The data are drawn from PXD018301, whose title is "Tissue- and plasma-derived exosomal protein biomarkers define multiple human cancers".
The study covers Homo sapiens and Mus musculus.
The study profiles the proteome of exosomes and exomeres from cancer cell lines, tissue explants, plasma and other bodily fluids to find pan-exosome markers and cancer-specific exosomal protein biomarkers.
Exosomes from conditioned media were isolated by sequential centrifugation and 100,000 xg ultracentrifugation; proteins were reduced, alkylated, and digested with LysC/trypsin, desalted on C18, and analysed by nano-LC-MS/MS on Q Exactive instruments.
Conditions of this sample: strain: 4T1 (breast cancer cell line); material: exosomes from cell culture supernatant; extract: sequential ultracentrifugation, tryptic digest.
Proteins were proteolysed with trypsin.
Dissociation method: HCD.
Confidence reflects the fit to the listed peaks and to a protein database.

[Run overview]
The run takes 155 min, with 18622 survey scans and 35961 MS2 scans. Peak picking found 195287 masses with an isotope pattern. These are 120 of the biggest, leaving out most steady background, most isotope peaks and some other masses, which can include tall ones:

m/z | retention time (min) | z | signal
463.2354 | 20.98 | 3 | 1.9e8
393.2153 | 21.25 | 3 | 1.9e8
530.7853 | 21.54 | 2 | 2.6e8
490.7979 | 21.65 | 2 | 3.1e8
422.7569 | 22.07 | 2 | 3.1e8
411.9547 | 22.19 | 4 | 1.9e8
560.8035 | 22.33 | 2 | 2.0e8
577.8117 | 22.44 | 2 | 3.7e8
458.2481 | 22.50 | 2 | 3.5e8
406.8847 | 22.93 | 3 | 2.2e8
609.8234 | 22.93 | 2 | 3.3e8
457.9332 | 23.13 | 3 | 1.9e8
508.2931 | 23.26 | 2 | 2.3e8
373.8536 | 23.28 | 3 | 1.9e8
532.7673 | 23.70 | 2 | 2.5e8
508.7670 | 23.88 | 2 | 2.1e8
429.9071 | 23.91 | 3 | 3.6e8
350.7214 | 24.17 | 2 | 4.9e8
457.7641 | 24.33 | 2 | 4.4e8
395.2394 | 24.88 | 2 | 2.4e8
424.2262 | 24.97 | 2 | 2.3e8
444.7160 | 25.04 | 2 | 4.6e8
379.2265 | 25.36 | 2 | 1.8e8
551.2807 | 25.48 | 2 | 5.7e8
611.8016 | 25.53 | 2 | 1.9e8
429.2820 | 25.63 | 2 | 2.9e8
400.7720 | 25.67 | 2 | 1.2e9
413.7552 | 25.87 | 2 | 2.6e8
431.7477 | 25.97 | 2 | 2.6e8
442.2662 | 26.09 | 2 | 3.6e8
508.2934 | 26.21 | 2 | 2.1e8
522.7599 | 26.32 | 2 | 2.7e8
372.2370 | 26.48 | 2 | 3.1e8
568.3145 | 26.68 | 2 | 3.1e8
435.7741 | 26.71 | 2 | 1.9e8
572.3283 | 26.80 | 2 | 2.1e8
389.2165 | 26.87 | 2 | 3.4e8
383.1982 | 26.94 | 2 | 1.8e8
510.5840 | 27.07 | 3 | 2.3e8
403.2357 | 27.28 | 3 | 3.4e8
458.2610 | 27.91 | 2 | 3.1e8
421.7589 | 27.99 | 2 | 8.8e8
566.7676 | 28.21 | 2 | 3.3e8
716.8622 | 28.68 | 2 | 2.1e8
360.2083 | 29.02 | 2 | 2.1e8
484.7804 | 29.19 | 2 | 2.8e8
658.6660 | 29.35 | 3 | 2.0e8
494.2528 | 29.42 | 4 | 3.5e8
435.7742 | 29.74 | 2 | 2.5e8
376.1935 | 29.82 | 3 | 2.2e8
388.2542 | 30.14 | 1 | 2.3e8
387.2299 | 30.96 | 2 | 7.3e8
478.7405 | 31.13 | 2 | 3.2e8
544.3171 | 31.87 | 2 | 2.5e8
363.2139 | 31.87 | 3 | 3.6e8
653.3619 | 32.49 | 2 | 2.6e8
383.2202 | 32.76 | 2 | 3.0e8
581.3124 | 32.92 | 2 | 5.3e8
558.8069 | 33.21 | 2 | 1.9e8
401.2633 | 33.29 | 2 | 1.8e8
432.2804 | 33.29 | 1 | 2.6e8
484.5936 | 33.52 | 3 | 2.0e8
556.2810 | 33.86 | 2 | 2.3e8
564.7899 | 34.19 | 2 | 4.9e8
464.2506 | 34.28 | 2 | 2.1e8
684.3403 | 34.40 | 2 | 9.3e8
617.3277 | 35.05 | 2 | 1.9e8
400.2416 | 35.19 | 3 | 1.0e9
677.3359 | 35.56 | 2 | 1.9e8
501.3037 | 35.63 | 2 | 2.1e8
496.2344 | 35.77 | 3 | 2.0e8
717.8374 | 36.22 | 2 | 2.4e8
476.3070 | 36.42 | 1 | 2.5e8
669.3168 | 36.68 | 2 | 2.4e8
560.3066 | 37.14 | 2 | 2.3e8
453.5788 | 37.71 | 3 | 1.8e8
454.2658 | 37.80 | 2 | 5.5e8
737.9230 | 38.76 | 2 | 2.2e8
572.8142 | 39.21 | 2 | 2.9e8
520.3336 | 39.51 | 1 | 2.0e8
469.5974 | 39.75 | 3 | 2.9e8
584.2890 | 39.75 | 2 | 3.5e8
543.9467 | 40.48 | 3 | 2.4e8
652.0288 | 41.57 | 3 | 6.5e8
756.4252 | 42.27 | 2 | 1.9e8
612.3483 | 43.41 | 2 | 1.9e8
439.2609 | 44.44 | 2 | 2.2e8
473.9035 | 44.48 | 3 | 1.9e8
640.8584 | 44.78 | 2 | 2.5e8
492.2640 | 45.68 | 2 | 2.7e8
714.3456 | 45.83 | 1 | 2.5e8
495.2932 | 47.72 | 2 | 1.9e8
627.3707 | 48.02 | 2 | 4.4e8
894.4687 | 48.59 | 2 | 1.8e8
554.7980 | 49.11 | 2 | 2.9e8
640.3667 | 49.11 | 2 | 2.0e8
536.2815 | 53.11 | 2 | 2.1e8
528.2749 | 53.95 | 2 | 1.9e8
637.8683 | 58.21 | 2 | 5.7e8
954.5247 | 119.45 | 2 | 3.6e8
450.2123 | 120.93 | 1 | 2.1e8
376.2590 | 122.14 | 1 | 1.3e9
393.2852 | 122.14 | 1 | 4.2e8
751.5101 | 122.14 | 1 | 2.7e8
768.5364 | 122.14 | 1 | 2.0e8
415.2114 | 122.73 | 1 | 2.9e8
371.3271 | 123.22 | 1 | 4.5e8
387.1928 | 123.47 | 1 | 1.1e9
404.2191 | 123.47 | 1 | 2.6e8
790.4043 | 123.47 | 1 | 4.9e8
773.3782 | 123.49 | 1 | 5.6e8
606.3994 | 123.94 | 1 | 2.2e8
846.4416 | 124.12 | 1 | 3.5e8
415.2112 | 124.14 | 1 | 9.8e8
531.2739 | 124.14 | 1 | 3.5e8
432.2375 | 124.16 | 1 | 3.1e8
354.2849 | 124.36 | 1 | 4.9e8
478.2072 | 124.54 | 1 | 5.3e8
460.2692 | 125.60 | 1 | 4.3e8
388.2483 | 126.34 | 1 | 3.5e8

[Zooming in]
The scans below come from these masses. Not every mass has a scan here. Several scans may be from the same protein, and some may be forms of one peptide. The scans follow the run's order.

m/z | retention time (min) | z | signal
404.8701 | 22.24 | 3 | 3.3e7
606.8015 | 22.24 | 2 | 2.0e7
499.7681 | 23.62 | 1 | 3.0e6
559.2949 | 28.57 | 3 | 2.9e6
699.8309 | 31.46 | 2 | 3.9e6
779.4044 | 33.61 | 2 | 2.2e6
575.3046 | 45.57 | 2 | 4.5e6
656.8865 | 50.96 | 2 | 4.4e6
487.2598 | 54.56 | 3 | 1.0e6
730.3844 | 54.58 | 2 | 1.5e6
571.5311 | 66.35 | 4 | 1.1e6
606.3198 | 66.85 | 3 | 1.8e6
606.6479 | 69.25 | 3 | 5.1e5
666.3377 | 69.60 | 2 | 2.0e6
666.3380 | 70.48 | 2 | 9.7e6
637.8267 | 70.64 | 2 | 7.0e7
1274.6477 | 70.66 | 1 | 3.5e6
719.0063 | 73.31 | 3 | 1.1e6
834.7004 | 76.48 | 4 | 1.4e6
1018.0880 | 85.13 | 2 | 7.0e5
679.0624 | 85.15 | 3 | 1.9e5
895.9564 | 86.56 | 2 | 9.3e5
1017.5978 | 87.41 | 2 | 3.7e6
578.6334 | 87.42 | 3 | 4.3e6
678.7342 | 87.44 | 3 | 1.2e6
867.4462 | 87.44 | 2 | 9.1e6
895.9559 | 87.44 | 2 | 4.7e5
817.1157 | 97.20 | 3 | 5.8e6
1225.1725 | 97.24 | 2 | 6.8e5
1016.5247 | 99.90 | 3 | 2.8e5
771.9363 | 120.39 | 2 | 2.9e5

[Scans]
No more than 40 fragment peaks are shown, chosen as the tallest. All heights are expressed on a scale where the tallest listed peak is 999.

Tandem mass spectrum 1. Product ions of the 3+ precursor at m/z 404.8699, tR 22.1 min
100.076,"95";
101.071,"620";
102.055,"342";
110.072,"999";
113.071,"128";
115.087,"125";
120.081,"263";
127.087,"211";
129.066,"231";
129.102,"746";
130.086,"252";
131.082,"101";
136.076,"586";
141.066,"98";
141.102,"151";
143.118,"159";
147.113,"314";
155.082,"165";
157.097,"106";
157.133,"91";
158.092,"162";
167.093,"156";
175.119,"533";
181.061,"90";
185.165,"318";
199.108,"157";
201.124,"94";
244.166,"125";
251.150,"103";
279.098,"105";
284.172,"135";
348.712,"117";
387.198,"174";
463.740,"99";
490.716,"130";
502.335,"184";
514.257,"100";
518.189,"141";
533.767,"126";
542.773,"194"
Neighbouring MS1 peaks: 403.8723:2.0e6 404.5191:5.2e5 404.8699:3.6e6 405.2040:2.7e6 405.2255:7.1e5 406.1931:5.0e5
Ranked matches: {"GAGTDDH[+57.0215]TLIR": 0.85}
From: Annexin A5 (Anxa5, P48036)
Explained peaks: 101.071 (a2); 110.072 (H immonium); 129.066 (b2); 158.092 (a3); 175.119 (y1); 348.712 (y5++); 463.740 (y7++); 502.335 (y4); 533.767 (y9-H2O++); 542.773 (y9++)

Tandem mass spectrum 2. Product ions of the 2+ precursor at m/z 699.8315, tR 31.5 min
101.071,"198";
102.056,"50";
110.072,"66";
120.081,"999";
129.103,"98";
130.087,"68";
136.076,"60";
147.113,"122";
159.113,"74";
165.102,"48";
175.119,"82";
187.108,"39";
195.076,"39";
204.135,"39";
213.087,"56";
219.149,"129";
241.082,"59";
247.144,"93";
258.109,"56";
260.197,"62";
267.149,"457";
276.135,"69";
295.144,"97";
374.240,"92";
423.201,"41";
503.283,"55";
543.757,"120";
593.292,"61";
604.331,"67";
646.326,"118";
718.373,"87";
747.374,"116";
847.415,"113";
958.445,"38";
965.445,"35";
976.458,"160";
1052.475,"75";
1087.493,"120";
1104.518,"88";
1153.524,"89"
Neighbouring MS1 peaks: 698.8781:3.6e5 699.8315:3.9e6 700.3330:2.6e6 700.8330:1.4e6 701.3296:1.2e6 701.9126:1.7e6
Ranked matches: {"FFQEENTENLK": 0.99}
From: 26S proteasome non-ATPase regulatory subunit 12 (Psmd12, Q9D8W5)
Explained peaks: 101.071 (Q immonium); 102.056 (E immonium); 120.081 (F immonium); 129.103 (y1-H2O); 130.087 (y1-NH3); 147.113 (y1); 258.109 (internal-QE); 260.197 (y2); 267.149 (a2); 276.135 (internal-FQ); 295.144 (b2); 374.240 (y3); 423.201 (b3); 503.283 (y4); 543.757 (y9-H2O++); 604.331 (y5); 718.373 (y6); 847.415 (y7); 958.445 (y8-H2O); 976.458 (y8); 1087.493 (y9-NH3); 1104.518 (y9)

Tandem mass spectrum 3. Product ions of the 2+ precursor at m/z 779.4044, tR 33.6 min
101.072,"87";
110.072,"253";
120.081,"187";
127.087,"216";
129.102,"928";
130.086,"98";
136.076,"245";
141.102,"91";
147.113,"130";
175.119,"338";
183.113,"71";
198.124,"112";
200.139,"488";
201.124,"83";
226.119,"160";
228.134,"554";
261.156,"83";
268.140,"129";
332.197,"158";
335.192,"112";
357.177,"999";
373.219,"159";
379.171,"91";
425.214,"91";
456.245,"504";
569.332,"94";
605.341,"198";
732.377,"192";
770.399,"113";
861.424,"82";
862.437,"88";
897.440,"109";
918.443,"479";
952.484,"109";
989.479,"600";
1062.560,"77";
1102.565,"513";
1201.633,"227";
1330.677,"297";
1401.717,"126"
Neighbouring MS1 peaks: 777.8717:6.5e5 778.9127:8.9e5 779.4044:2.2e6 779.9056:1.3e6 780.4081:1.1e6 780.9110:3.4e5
Ranked matches: {"[+57.0215]-VAEVLAGEGHLYSR": 0.85}
From: Fatty acid synthase (Fasn, P19096)
Explained peaks: 110.072 (H immonium); 129.102 (a1); 136.076 (Y immonium); 175.119 (y1); 200.139 (a2); 228.134 (b2); 357.177 (b3); 425.214 (y3); 456.245 (b4); 569.332 (b5); 732.377 (y6); 770.399 (p-H2O++); 861.424 (y7); 918.443 (y8); 989.479 (y9); 1102.565 (y10); 1201.633 (y11); 1330.677 (y12); 1401.717 (y13)

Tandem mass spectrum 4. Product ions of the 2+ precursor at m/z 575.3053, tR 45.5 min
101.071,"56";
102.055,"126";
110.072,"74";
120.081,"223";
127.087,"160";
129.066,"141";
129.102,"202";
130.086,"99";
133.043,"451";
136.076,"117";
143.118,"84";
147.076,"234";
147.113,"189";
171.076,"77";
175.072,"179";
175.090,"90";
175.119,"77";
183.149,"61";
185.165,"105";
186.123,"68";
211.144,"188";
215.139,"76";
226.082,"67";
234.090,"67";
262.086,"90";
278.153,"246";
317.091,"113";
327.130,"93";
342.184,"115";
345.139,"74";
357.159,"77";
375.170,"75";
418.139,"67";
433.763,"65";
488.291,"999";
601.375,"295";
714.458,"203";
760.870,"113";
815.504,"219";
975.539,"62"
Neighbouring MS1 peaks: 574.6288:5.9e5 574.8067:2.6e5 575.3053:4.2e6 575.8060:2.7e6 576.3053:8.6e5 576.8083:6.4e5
Ranked matches: {"SSC[+57.0215]TIIPLMK": 0.99}
From: Fatty acid synthase (Fasn, P19096)
Explained peaks: 129.102 (y1-H2O); 130.086 (y1-NH3); 133.043 (C(cam) immonium); 147.076 (a2); 147.113 (y1); 175.072 (b2); 183.149 (internal-IP-CO); 211.144 (internal-IP); 215.139 (internal-TI); 234.090 (internal-C[+57.0215]T-CO); 262.086 (internal-C[+57.0215]T); 278.153 (y2); 317.091 (b3-H2O); 342.184 (internal-PLM); 357.159 (internal-C[+57.0215]TI-H2O); 375.170 (internal-C[+57.0215]TI); 418.139 (b4-H2O); 488.291 (y4); 601.375 (y5); 714.458 (y6); 815.504 (y7); 975.539 (y8)

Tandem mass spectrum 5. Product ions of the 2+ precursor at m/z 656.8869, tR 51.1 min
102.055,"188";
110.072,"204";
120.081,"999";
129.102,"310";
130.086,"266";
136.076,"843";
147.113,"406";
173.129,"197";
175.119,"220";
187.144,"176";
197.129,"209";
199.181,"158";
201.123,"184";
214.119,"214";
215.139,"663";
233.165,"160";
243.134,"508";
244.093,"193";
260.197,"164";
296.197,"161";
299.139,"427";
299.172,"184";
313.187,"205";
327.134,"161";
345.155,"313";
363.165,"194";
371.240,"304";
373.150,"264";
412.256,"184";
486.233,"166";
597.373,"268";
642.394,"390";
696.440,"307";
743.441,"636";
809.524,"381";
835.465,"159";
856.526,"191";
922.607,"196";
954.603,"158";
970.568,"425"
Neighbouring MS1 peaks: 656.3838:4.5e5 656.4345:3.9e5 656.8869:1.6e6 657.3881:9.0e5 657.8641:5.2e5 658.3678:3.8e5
Ranked matches: {"EGGFLLVHTVLK": 0.99}
From: Fatty acid synthase (Fasn, P19096)
Explained peaks: 102.055 (a1); 110.072 (H immonium); 120.081 (F immonium); 129.102 (y1-H2O); 130.086 (y1-NH3); 147.113 (y1); 244.093 (b3); 260.197 (y2); 373.150 (b4-H2O); 486.233 (b5-H2O); 597.373 (y5); 696.440 (y6); 809.524 (y7); 922.607 (y8)

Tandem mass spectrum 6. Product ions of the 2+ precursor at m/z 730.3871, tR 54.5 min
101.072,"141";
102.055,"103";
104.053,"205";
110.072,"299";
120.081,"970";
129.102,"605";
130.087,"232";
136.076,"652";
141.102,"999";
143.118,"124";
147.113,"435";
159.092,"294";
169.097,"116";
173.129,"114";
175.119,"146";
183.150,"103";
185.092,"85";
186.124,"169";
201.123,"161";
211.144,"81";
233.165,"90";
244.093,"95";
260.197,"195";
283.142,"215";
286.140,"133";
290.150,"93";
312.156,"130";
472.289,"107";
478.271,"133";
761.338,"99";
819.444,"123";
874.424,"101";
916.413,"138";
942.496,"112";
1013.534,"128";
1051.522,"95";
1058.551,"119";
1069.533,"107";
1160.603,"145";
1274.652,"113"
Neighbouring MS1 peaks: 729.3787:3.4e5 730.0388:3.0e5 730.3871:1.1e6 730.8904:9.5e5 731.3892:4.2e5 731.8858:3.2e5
Ranked matches: {"K[+57.0215]NFATSLYSMIK": 0.60, "[+57.0215]-KNFATSLYSMIK": 0.30}
From: Annexin A5 (Anxa5, P48036)
Explained peaks (top candidate): 104.053 (M immonium); 120.081 (F immonium); 129.102 (y1-H2O); 130.087 (y1-NH3); 136.076 (Y immonium); 147.113 (y1); 173.129 (internal-SL-CO); 201.123 (internal-SL); 260.197 (y2); 283.142 (b2-NH3); 478.271 (y4); 819.444 (b7); 942.496 (y8); 1013.534 (y9); 1051.522 (b9-H2O); 1069.533 (b9); 1160.603 (y10); 1274.652 (y11)

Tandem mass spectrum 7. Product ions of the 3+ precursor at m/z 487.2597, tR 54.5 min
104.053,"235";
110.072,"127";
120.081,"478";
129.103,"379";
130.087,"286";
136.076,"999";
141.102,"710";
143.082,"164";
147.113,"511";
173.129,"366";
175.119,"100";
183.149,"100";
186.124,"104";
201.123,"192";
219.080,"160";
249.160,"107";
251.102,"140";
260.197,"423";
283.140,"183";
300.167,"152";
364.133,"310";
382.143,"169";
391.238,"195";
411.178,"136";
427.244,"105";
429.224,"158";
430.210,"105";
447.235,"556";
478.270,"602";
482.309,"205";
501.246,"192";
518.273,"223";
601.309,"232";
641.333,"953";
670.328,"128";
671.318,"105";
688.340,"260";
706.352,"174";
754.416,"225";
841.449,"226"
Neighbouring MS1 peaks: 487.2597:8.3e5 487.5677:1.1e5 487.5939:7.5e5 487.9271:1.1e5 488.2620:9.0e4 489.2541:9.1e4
Ranked matches: {"[+57.0215]-KNFATSLYSMIK": 0.90}
From: Annexin A5 (Anxa5, P48036)
Explained peaks: 104.053 (M immonium); 120.081 (F immonium); 129.103 (y1-H2O); 130.087 (y1-NH3); 136.076 (Y immonium); 147.113 (y1); 173.129 (internal-SL-CO); 186.124 (b1); 201.123 (internal-SL); 219.080 (internal-SM); 251.102 (internal-YS); 260.197 (y2); 283.140 (b2-NH3); 300.167 (b2); 364.133 (internal-YSM-H2O); 382.143 (internal-YSM); 391.238 (y3); 429.224 (b3-H2O); 430.210 (b3-NH3); 447.235 (b3); 478.270 (y4); 501.246 (b4-NH3); 518.273 (b4); 601.309 (b5-H2O); 641.333 (y5); 688.340 (b6-H2O); 706.352 (b6); 754.416 (y6); 841.449 (y7)

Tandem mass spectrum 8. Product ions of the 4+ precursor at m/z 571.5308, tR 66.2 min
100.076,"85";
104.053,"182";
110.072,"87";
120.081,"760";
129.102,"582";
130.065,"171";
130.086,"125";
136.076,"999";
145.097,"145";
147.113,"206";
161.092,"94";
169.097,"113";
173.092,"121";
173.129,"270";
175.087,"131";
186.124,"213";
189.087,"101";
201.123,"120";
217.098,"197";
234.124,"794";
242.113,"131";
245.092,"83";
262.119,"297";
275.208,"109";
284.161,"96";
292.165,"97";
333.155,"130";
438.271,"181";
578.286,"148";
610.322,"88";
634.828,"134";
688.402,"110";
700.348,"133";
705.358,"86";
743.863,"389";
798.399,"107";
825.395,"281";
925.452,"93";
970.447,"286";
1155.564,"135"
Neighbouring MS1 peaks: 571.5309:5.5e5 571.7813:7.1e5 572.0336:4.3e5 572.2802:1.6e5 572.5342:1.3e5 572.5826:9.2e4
Ranked matches: {"NFATSLYSMIK[+57.0215]GDTSGDYKK": 0.70, "NFATSLYSMIKGD[+57.0215]TSGDYKK": 0.05}
From: Annexin A5 (Anxa5, P48036), if the peptide is right
Explained peaks (top candidate): 104.053 (M immonium); 120.081 (F immonium); 129.102 (y1-H2O); 130.086 (y1-NH3); 136.076 (Y immonium); 145.097 (internal-AT-CO); 147.113 (y1); 161.092 (internal-TS-CO); 173.092 (internal-AT); 173.129 (internal-SL-CO); 189.087 (internal-TS); 201.123 (internal-SL); 234.124 (a2); 245.092 (b2-NH3); 262.119 (b2); 275.208 (y2); 292.165 (internal-YK); 333.155 (b3); 438.271 (y3); 578.286 (y10++); 610.322 (y5); 634.828 (y11++); 700.348 (y12++); 743.863 (y13++); 798.399 (y7); 825.395 (y14++); 925.452 (y16++); 970.447 (y9); 1155.564 (y10)

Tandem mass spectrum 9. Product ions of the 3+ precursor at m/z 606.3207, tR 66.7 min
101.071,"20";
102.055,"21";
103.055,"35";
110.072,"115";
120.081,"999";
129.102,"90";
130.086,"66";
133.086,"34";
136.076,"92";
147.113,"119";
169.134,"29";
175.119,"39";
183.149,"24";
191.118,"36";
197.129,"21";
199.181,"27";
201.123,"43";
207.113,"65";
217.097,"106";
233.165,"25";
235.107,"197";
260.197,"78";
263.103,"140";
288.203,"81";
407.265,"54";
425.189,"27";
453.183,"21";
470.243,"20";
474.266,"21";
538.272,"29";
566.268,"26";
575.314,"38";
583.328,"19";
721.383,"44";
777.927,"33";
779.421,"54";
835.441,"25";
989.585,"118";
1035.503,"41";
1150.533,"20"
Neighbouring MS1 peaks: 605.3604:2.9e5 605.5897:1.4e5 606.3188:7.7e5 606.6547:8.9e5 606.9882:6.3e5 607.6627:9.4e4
Ranked matches: {"FDLSNNHPLGMAIFLK": 0.90}
From: Fatty acid synthase (Fasn, P19096)
Explained peaks: 110.072 (H immonium); 120.081 (F immonium); 129.102 (y1-H2O); 130.086 (y1-NH3); 147.113 (y1); 201.123 (internal-LS); 235.107 (a2); 260.197 (y2); 263.103 (b2); 407.265 (y3); 453.183 (internal-SNNH); 470.243 (internal-PLGMA); 583.328 (internal-PLGMAI); 721.383 (y13++); 777.927 (y14++); 835.441 (y15++); 989.585 (y9)

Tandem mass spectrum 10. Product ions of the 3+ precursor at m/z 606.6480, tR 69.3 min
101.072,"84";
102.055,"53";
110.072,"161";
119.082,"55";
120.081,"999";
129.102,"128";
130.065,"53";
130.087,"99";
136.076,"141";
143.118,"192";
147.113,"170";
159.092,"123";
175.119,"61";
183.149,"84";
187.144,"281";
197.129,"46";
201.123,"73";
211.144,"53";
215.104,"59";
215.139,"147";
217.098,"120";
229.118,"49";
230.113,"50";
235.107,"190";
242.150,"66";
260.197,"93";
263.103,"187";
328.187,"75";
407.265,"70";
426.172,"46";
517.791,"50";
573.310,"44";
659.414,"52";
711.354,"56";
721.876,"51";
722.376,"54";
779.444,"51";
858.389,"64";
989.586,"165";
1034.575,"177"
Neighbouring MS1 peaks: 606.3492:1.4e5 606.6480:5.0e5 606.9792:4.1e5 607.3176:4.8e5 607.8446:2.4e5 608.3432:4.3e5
Ranked matches: {"FDLSNN[+0.9840]HPLGMAIFLK": 0.45, "FDLSN[+0.9840]NHPLGMAIFLK": 0.45}
From: Fatty acid synthase (Fasn, P19096)
Explained peaks (top candidate): 110.072 (H immonium); 120.081 (F immonium); 129.102 (y1-H2O); 130.087 (y1-NH3); 147.113 (y1); 183.149 (internal-PL-CO); 201.123 (internal-LS); 211.144 (internal-PL); 229.118 (internal-DL); 235.107 (a2); 260.197 (y2); 263.103 (b2); 407.265 (y3); 721.876 (y13++); 722.376 (y13++ isotope); 779.444 (y7); 989.586 (y9)

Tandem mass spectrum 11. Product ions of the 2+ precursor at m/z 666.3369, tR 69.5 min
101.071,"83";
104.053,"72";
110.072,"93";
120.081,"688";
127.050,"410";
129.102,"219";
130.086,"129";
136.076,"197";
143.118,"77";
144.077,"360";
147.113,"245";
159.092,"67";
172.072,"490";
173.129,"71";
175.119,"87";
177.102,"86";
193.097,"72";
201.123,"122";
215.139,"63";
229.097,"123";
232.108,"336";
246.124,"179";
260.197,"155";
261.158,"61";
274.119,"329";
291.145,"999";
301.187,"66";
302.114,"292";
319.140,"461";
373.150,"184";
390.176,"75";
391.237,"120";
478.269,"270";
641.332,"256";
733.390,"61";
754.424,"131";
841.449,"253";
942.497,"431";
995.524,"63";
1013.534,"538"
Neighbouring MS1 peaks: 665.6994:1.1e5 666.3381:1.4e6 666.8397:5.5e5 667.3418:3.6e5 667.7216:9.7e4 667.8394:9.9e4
Against scan 7, the neutral mass is about 128.10 Da lighter. Recurring here: scan 7's y1, y2, y3, y4, y5, y6 and y7. Moved by the same mass: that scan's b2 to 172.072 (b1 here), b3 to 319.140 (b2 here), b4 to 390.176 (b3 here).
Ranked matches: {"[+57.0215]-NFATSLYSMIK": 0.70}
From: Annexin A5 (Anxa5, P48036), if the peptide is right
Explained peaks: 104.053 (M immonium); 120.081 (F immonium); 129.102 (y1-H2O); 130.086 (y1-NH3); 136.076 (Y immonium); 144.077 (a1); 147.113 (y1); 172.072 (b1); 173.129 (internal-SL-CO); 201.123 (internal-SL); 260.197 (y2); 291.145 (a2); 302.114 (b2-NH3); 319.140 (b2); 373.150 (b3-NH3); 390.176 (b3); 391.237 (y3); 478.269 (y4); 641.332 (y5); 754.424 (y6); 841.449 (y7); 942.497 (y8); 995.524 (y9-H2O); 1013.534 (y9)

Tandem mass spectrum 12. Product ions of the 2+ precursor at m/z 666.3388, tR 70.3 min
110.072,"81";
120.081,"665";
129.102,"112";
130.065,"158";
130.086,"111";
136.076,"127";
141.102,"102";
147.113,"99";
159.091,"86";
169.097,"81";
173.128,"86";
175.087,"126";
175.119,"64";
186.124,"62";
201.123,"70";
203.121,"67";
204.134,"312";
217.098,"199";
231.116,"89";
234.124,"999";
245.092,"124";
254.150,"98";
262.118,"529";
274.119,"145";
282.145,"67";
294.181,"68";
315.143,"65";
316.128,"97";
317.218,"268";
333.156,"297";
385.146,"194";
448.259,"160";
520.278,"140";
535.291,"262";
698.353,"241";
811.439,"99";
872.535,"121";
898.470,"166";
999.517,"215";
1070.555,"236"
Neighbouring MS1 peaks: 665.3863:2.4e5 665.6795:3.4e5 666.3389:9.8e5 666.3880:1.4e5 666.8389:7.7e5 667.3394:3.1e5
Ranked matches: {"NFATSLYSM[+57.0215]IK": 0.30, "NFATSLYSMIK[+57.0215]": 0.25}
From: Annexin A5 (Anxa5, P48036), if the peptide is right
Explained peaks (top candidate): 120.081 (F immonium); 129.102 (y1-H2O); 130.086 (y1-NH3); 136.076 (Y immonium); 147.113 (y1); 173.128 (internal-SL-CO); 201.123 (internal-SL); 234.124 (a2); 245.092 (b2-NH3); 262.118 (b2); 315.143 (b3-H2O); 316.128 (b3-NH3); 333.156 (b3); 448.259 (y3); 535.291 (y4); 698.353 (y5); 811.439 (y6); 898.470 (y7); 999.517 (y8); 1070.555 (y9)

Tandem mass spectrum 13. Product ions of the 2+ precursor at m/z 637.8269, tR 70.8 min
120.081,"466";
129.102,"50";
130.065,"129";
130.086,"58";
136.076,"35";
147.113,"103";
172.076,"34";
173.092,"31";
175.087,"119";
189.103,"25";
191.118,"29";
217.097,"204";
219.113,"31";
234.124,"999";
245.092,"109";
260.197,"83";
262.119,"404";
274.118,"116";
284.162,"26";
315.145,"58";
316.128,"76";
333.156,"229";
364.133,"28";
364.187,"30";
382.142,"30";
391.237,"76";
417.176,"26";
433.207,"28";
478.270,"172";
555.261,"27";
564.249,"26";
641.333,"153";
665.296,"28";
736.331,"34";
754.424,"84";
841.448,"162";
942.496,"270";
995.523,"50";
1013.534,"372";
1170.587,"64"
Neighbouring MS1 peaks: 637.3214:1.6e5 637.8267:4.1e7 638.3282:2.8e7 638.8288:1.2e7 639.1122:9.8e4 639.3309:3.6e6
Against scan 7, this peptide measures about 185.12 Da lighter. Recurring here: scan 7's y1, y2, y3, y4, y5, y6 and y7. Moved by the same mass: that scan's b3 to 262.119 (b2 here), b4 to 333.156 (b3 here).
Ranked matches: {"NFATSLYSMIK": 0.99}
From: Annexin A5 (Anxa5, P48036)
Explained peaks: 120.081 (F immonium); 129.102 (y1-H2O); 130.086 (y1-NH3); 136.076 (Y immonium); 147.113 (y1); 173.092 (internal-AT); 191.118 (internal-FA-CO); 219.113 (internal-FA); 234.124 (a2); 245.092 (b2-NH3); 260.197 (y2); 262.119 (b2); 315.145 (b3-H2O); 316.128 (b3-NH3); 333.156 (b3); 364.133 (internal-YSM-H2O); 364.187 (internal-SLY); 382.142 (internal-YSM); 391.237 (y3); 417.176 (b4-NH3); 478.270 (y4); 641.333 (y5); 754.424 (y6); 841.448 (y7); 942.496 (y8); 995.523 (y9-H2O); 1013.534 (y9)

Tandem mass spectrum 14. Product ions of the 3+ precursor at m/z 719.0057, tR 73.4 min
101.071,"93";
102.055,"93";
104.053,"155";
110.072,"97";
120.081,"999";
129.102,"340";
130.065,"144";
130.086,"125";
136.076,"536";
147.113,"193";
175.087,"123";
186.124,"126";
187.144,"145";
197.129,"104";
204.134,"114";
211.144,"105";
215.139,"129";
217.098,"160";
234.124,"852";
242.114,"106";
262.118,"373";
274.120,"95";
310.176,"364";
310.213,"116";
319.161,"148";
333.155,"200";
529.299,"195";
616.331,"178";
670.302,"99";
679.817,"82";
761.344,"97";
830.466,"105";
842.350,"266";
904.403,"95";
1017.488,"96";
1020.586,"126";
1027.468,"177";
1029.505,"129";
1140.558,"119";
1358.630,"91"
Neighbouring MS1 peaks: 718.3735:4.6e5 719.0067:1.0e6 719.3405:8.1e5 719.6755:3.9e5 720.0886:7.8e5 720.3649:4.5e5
Relative to scan 13, this peptide measures about 880.36 Da heavier. Shared peaks include scan 13's b2, b3 and y1. Moved by the same mass: that scan's y2 to 1140.558 (y10 here), y4 to 1358.630 (y12 here).
Ranked matches: {"NFATSLYSMIK[+57.0215]GDTSGDYK": 0.70}
From: Annexin A5 (Anxa5, P48036), if the peptide is right
Explained peaks: 104.053 (M immonium); 120.081 (F immonium); 129.102 (y1-H2O); 130.086 (y1-NH3); 136.076 (Y immonium); 147.113 (y1); 234.124 (a2); 262.118 (b2); 310.176 (y2); 333.155 (b3); 670.302 (y6); 679.817 (y12++); 761.344 (y13++); 842.350 (y8); 1027.468 (y9); 1140.558 (y10); 1358.630 (y12)

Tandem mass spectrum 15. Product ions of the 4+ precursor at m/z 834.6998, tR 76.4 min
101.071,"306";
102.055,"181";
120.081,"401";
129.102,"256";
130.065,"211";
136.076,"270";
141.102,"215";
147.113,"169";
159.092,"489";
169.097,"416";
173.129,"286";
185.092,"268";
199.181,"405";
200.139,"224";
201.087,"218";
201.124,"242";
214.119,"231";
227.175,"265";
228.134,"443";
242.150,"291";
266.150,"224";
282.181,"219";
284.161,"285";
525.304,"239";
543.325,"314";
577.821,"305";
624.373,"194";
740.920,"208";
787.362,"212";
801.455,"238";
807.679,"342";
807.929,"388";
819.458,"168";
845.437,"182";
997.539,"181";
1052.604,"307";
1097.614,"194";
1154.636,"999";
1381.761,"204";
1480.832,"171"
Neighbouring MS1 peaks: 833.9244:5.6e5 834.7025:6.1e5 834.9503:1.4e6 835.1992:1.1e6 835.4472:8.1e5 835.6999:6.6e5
Ranked matches: unidentified

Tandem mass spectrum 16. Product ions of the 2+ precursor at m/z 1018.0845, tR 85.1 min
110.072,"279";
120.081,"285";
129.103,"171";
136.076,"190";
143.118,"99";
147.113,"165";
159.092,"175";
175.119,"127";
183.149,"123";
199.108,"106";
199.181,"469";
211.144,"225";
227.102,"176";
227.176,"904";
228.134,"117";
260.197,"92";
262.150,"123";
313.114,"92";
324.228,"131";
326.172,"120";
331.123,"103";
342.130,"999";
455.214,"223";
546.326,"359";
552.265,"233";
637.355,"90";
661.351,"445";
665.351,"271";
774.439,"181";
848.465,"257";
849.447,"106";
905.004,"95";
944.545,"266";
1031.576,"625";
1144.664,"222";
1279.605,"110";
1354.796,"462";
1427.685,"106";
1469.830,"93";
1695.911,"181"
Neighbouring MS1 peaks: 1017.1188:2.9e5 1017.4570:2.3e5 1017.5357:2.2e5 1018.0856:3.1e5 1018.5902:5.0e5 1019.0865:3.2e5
Ranked matches: {"LLLPEDPLISGLLN[+0.9840]SQALK": 0.99}
From: Fatty acid synthase (Fasn, P19096)
Explained peaks: 129.103 (y1-H2O); 147.113 (y1); 183.149 (internal-LP-CO); 199.108 (internal-PE-CO); 199.181 (a2); 211.144 (internal-LP); 227.102 (internal-PE); 227.176 (b2); 260.197 (y2); 313.114 (internal-N[+0.9840]SQ-H2O); 324.228 (internal-LLP); 326.172 (internal-DPL); 331.123 (internal-N[+0.9840]SQ); 342.130 (internal-PED); 455.214 (internal-LPED); 546.326 (y5); 552.265 (internal-PEDPL); 661.351 (y6); 665.351 (internal-PEDPLI); 774.439 (y7); 848.465 (y16++); 905.004 (y17++); 944.545 (y9); 1031.576 (y10); 1144.664 (y11); 1354.796 (y13); 1469.830 (y14); 1695.911 (y16)

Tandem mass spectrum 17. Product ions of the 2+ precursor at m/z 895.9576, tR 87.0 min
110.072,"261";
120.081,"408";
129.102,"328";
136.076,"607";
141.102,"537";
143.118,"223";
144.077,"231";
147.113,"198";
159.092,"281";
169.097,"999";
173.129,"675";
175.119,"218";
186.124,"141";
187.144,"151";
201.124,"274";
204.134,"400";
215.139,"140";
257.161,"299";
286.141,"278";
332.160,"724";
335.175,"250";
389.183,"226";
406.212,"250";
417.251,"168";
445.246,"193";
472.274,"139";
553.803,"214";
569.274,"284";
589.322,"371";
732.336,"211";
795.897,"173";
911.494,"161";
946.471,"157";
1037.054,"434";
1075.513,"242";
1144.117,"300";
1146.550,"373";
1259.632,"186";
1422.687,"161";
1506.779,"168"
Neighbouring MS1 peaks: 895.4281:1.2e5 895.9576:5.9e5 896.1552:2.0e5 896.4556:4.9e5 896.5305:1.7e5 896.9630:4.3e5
Ranked matches: {"SIPAYLAETLYYAM[+57.0215]K": 0.50, "SIPAYLAETLYYAMK[+57.0215]": 0.25}
From: Annexin A5 (Anxa5, P48036), if the peptide is right
Explained peaks (top candidate): 129.102 (y1-H2O); 136.076 (Y immonium); 147.113 (y1); 173.129 (a2); 201.124 (b2); 332.160 (internal-PAY); 335.175 (y2); 389.183 (y3-NH3); 406.212 (y3); 445.246 (internal-IPAY); 569.274 (y4); 732.336 (y5); 795.897 (y13++); 1075.513 (y8); 1146.550 (y9); 1259.632 (y10); 1422.687 (y11)

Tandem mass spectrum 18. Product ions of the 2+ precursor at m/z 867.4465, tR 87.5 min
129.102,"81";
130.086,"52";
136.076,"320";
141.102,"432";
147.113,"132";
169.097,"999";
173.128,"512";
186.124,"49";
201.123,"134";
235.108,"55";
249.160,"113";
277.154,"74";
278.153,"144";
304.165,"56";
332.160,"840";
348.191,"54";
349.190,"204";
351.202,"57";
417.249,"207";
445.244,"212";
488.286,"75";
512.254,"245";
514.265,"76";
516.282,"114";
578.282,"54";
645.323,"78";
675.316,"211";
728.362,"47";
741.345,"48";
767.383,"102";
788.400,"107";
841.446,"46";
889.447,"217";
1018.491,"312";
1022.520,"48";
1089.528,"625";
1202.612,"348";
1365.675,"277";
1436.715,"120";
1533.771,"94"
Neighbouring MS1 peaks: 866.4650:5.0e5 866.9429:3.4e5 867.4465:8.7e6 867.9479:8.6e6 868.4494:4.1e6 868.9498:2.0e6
Ranked matches: {"SIPAYLAETLYYAMK": 0.99}
From: Annexin A5 (Anxa5, P48036)
Explained peaks: 129.102 (y1-H2O); 130.086 (y1-NH3); 136.076 (Y immonium); 141.102 (internal-PA-CO); 147.113 (y1); 169.097 (internal-PA); 173.128 (a2); 201.123 (b2); 235.108 (internal-AY); 249.160 (internal-YL-CO); 277.154 (internal-YL); 278.153 (y2); 332.160 (y3-NH3); 348.191 (internal-AYL); 349.190 (y3); 351.202 (b4-H2O); 445.244 (internal-IPAY); 512.254 (y4); 514.265 (b5-H2O); 516.282 (internal-PAYLA); 645.323 (internal-PAYLAE); 675.316 (y5); 767.383 (y13++); 788.400 (y6); 889.447 (y7); 1018.491 (y8); 1089.528 (y9); 1202.612 (y10); 1365.675 (y11); 1436.715 (y12); 1533.771 (y13)

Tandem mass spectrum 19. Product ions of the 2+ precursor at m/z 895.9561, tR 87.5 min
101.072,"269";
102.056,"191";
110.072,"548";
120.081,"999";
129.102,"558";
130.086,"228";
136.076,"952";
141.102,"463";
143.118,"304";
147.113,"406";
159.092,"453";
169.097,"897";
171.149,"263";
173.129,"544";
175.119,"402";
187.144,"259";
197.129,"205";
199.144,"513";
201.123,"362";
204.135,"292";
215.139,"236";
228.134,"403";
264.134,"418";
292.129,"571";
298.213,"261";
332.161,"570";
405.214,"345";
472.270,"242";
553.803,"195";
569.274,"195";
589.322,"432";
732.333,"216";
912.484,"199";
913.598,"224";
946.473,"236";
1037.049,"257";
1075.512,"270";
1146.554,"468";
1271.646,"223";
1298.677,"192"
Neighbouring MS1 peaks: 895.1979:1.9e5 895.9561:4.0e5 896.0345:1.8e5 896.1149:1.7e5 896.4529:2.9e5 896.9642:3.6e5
Against scan 18, the neutral mass is about 57.02 Da heavier. Recurring here: scan 18's b2 and y1. Shifted by that mass: scan 18's y4 to 569.274, y5 to 732.333, y8 to 1075.512, y9 to 1146.554.
Ranked matches: {"SIPAYLAETLYYAM[+57.0215]K": 0.70}
From: Annexin A5 (Anxa5, P48036), if the peptide is right
Explained peaks: 102.056 (E immonium); 129.102 (y1-H2O); 130.086 (y1-NH3); 136.076 (Y immonium); 147.113 (y1); 173.129 (a2); 201.123 (b2); 332.161 (internal-PAY); 569.274 (y4); 732.333 (y5); 1075.512 (y8); 1146.554 (y9)

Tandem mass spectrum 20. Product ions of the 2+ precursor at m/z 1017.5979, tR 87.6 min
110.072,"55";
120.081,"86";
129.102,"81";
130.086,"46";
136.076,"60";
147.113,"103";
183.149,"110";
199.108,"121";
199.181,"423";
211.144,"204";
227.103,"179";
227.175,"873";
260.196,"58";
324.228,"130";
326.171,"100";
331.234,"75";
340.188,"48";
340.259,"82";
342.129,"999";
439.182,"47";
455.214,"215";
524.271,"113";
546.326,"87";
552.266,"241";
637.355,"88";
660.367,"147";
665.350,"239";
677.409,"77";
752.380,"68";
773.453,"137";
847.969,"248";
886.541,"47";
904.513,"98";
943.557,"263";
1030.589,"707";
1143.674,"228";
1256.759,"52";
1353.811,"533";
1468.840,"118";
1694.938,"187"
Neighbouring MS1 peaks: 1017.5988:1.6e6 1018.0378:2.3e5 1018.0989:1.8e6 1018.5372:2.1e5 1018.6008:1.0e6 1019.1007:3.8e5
Compared with scan 16, this peptide measures about 0.97 Da lighter. The peaks in common include that scan's b2, y1, y2 and y5. Moved by the same mass: scan 16's y6 to 660.367, y7 to 773.453, y9 to 943.557, y10 to 1030.589, y11 to 1143.674.
Ranked matches: {"LLLPEDPLISGLLNSQALK": 0.99}
From: Fatty acid synthase (Fasn, P19096)
Explained peaks: 129.102 (y1-H2O); 130.086 (y1-NH3); 147.113 (y1); 183.149 (internal-LP-CO); 199.108 (internal-PE-CO); 199.181 (a2); 211.144 (internal-LP); 227.103 (internal-PE); 227.175 (b2); 260.196 (y2); 324.228 (internal-LLP); 326.171 (internal-DPL); 331.234 (y3); 340.188 (internal-LPE); 340.259 (b3); 342.129 (internal-PED); 439.182 (internal-PEDP); 455.214 (internal-LPED); 546.326 (y5); 552.266 (internal-PEDPL); 660.367 (y6); 665.350 (internal-PEDPLI); 677.409 (y13++); 773.453 (y7); 847.969 (y16++); 886.541 (y8); 904.513 (y17++); 943.557 (y9); 1030.589 (y10); 1143.674 (y11); 1256.759 (y12); 1353.811 (y13); 1468.840 (y14); 1694.938 (y16)

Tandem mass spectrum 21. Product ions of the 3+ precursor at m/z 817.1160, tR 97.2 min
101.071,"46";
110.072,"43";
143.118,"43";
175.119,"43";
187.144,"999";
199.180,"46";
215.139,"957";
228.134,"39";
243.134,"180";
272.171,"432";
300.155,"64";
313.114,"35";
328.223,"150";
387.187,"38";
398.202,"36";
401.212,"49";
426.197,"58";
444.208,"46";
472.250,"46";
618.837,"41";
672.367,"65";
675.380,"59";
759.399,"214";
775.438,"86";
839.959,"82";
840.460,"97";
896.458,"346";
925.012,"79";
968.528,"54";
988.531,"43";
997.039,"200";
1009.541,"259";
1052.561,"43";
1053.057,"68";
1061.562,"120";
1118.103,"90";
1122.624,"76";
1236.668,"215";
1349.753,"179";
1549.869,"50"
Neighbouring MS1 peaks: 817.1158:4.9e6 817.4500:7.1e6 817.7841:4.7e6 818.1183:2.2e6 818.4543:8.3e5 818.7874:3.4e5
Ranked matches: {"TLLEGSGLESIINIIHSSLAEPR": 0.99}
From: Fatty acid synthase (Fasn, P19096)
Explained peaks: 110.072 (H immonium); 175.119 (y1); 187.144 (a2); 215.139 (b2); 228.134 (internal-IN); 243.134 (internal-LE); 272.171 (y2); 300.155 (internal-LEG); 328.223 (b3); 387.187 (internal-LEGS); 401.212 (y3); 472.250 (y4); 618.837 (y11++); 672.367 (y6); 675.380 (y12++); 759.399 (y7); 775.438 (y14++); 839.959 (y15++); 840.460 (y15++ isotope); 896.458 (y8); 925.012 (y17++); 968.528 (y18++); 988.531 (y19-NH3++); 997.039 (y19++); 1009.541 (y9); 1052.561 (y20-H2O++); 1053.057 (y20-H2O++ isotope); 1061.562 (y20++); 1118.103 (y21++); 1122.624 (y10); 1236.668 (y11); 1349.753 (y12); 1549.869 (y14)

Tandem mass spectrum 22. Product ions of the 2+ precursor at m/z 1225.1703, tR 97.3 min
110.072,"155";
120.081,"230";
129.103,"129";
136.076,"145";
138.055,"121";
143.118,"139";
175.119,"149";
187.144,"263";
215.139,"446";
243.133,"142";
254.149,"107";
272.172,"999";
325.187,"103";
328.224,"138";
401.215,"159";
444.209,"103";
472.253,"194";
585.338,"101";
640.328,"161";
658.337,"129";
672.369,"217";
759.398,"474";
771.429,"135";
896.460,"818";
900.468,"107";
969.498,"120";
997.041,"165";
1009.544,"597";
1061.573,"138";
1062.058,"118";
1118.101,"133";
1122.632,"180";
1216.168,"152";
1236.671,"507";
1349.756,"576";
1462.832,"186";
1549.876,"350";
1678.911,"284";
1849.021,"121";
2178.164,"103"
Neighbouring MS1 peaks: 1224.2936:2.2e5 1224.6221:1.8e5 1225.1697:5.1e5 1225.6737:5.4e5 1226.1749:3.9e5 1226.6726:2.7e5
Same neutral mass as scan 21, at another charge and at about the same time. Recurring here: scan 21's y8, y9, y10, y11, y12, y14, y19++ and y21++.
Ranked matches: {"TLLEGSGLESIINIIHSSLAEPR": 0.99}
From: Fatty acid synthase (Fasn, P19096)
Explained peaks: 110.072 (H immonium); 175.119 (y1); 187.144 (a2); 215.139 (b2); 243.133 (internal-LE); 272.172 (y2); 328.224 (b3); 401.215 (y3); 472.253 (y4); 585.338 (y5); 640.328 (b7-H2O); 658.337 (b7); 672.369 (y6); 759.398 (y7); 771.429 (b8); 896.460 (y8); 900.468 (b9); 969.498 (b10-H2O); 997.041 (y19++); 1009.544 (y9); 1118.101 (y21++); 1122.632 (y10); 1216.168 (p-H2O++); 1236.671 (y11); 1349.756 (y12); 1462.832 (y13); 1549.876 (y14); 1678.911 (y15); 1849.021 (y17); 2178.164 (b21)

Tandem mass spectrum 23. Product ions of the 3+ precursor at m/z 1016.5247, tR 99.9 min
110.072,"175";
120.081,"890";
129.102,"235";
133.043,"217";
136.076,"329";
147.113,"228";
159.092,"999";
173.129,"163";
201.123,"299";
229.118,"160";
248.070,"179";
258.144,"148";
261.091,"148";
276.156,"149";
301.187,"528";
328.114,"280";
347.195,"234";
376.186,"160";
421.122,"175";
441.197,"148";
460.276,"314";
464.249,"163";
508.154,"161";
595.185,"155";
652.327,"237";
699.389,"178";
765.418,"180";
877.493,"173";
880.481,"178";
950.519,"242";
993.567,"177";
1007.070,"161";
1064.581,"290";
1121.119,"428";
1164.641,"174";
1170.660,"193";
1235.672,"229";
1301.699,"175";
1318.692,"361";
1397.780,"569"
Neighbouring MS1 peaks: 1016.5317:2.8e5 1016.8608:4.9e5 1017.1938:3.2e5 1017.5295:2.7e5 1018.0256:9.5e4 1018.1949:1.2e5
Ranked matches: {"ISSC[+57.0215]MEVLDLFLNQPHAVLSSFVLAEK": 0.99}
From: Fatty acid synthase (Fasn, P19096)
Explained peaks: 110.072 (H immonium); 120.081 (F immonium); 129.102 (y1-H2O); 133.043 (C(cam) immonium); 147.113 (y1); 173.129 (a2); 201.123 (b2); 229.118 (internal-EV); 248.070 (internal-SC[+57.0215]); 258.144 (y2-H2O); 261.091 (internal-ME); 276.156 (y2); 347.195 (y3); 376.186 (internal-DLF); 421.122 (internal-C[+57.0215]ME); 460.276 (y4); 508.154 (internal-SC[+57.0215]ME); 699.389 (y13++); 880.481 (y8); 950.519 (y17++); 993.567 (y9); 1007.070 (y18++); 1064.581 (y19++); 1121.119 (y20++); 1170.660 (y21++); 1397.780 (y13)

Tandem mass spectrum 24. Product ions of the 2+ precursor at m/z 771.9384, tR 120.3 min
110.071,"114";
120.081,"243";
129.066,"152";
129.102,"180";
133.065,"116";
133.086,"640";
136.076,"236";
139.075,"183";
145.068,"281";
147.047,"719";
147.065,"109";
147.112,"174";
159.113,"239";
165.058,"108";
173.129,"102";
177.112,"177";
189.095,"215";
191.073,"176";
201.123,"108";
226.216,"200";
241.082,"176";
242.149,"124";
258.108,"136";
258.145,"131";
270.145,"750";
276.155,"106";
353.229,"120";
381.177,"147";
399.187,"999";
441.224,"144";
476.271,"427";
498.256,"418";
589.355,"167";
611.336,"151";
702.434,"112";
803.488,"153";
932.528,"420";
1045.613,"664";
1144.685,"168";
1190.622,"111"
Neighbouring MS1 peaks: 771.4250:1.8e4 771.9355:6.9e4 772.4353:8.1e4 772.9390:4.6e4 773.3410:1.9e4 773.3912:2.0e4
Ranked matches: {"[+27.9949]-LQEVIETLLSLEK": 0.90}
From: 26S proteasome non-ATPase regulatory subunit 12 (Psmd12, Q9D8W5)
Explained peaks: 129.102 (y1-H2O); 147.112 (y1); 173.129 (internal-LS-CO); 201.123 (internal-LS); 242.149 (a2); 258.108 (internal-QE); 258.145 (y2-H2O); 270.145 (b2); 276.155 (y2); 381.177 (b3-H2O); 399.187 (b3); 476.271 (y4); 498.256 (b4); 589.355 (y5); 611.336 (b5); 702.434 (y6); 803.488 (y7); 932.528 (y8); 1045.613 (y9); 1144.685 (y10)

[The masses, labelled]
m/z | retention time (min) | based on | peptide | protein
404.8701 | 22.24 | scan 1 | GAGTDDH[+57.0215]TLIR | Anxa5
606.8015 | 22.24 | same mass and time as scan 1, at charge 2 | GAGTDDH[+57.0215]TLIR | Anxa5
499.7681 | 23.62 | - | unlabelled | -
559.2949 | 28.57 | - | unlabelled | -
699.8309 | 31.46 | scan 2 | FFQEENTENLK | Psmd12
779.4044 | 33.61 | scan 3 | [+57.0215]-VAEVLAGEGHLYSR | Fasn
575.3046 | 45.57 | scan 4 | SSC[+57.0215]TIIPLMK | Fasn
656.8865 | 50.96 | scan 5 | EGGFLLVHTVLK | Fasn
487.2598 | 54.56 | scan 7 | [+57.0215]-KNFATSLYSMIK | Anxa5
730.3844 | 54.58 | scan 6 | K[+57.0215]NFATSLYSMIK (site uncertain) | Anxa5
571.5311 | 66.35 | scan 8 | NFATSLYSMIK[+57.0215]GDTSGDYKK (uncertain) | Anxa5, if the peptide is right
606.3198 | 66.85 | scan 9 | FDLSNNHPLGMAIFLK | Fasn
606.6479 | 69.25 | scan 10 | FDLSNN[+0.9840]HPLGMAIFLK (site uncertain) | Fasn
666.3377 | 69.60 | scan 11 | [+57.0215]-NFATSLYSMIK (uncertain) | Anxa5, if the peptide is right
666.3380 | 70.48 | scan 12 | NFATSLYSM[+57.0215]IK (only a guess) | Anxa5, if the peptide is right
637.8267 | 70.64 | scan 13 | NFATSLYSMIK | Anxa5
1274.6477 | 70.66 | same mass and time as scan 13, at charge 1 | NFATSLYSMIK | Anxa5
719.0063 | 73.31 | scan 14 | NFATSLYSMIK[+57.0215]GDTSGDYK (uncertain) | Anxa5, if the peptide is right
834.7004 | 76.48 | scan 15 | unlabelled | -
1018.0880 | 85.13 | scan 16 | LLLPEDPLISGLLN[+0.9840]SQALK | Fasn
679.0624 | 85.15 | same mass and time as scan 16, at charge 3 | LLLPEDPLISGLLN[+0.9840]SQALK | Fasn
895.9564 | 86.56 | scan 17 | SIPAYLAETLYYAM[+57.0215]K (uncertain) | Anxa5, if the peptide is right
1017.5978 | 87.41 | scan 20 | LLLPEDPLISGLLNSQALK | Fasn
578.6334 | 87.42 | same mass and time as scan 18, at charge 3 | SIPAYLAETLYYAMK | Anxa5
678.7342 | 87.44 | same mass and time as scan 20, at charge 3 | LLLPEDPLISGLLNSQALK | Fasn
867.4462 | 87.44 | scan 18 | SIPAYLAETLYYAMK | Anxa5
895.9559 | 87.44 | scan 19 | SIPAYLAETLYYAM[+57.0215]K (uncertain) | Anxa5, if the peptide is right
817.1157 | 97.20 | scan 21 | TLLEGSGLESIINIIHSSLAEPR | Fasn
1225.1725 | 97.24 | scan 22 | TLLEGSGLESIINIIHSSLAEPR | Fasn
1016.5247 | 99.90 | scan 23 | ISSC[+57.0215]MEVLDLFLNQPHAVLSSFVLAEK | Fasn
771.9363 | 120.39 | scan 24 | [+27.9949]-LQEVIETLLSLEK | Psmd12

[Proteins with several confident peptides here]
- Scans 1, 6, 7, 13 and 18: 4 peptides of Annexin A5 (Anxa5, P48036). These scans cover residues 244-269 and 288-299 of its 319 residues. Scans 8, 11, 12, 14, 17 and 19 may belong here too.
- Scans 2 and 24: 2 peptides of 26S proteasome non-ATPase regulatory subunit 12 (Psmd12, Q9D8W5). These scans cover residues 40-52 and 213-223 of its 456 residues.
- Scans 3, 4, 5, 9, 10, 16, 20, 21, 22 and 23: 7 peptides of Fatty acid synthase (Fasn, P19096). These scans cover residues 777-786, 1202-1220, 1237-1250, 1333-1344, 1765-1780, 2081-2107 and 2476-2498 of its 2504 residues.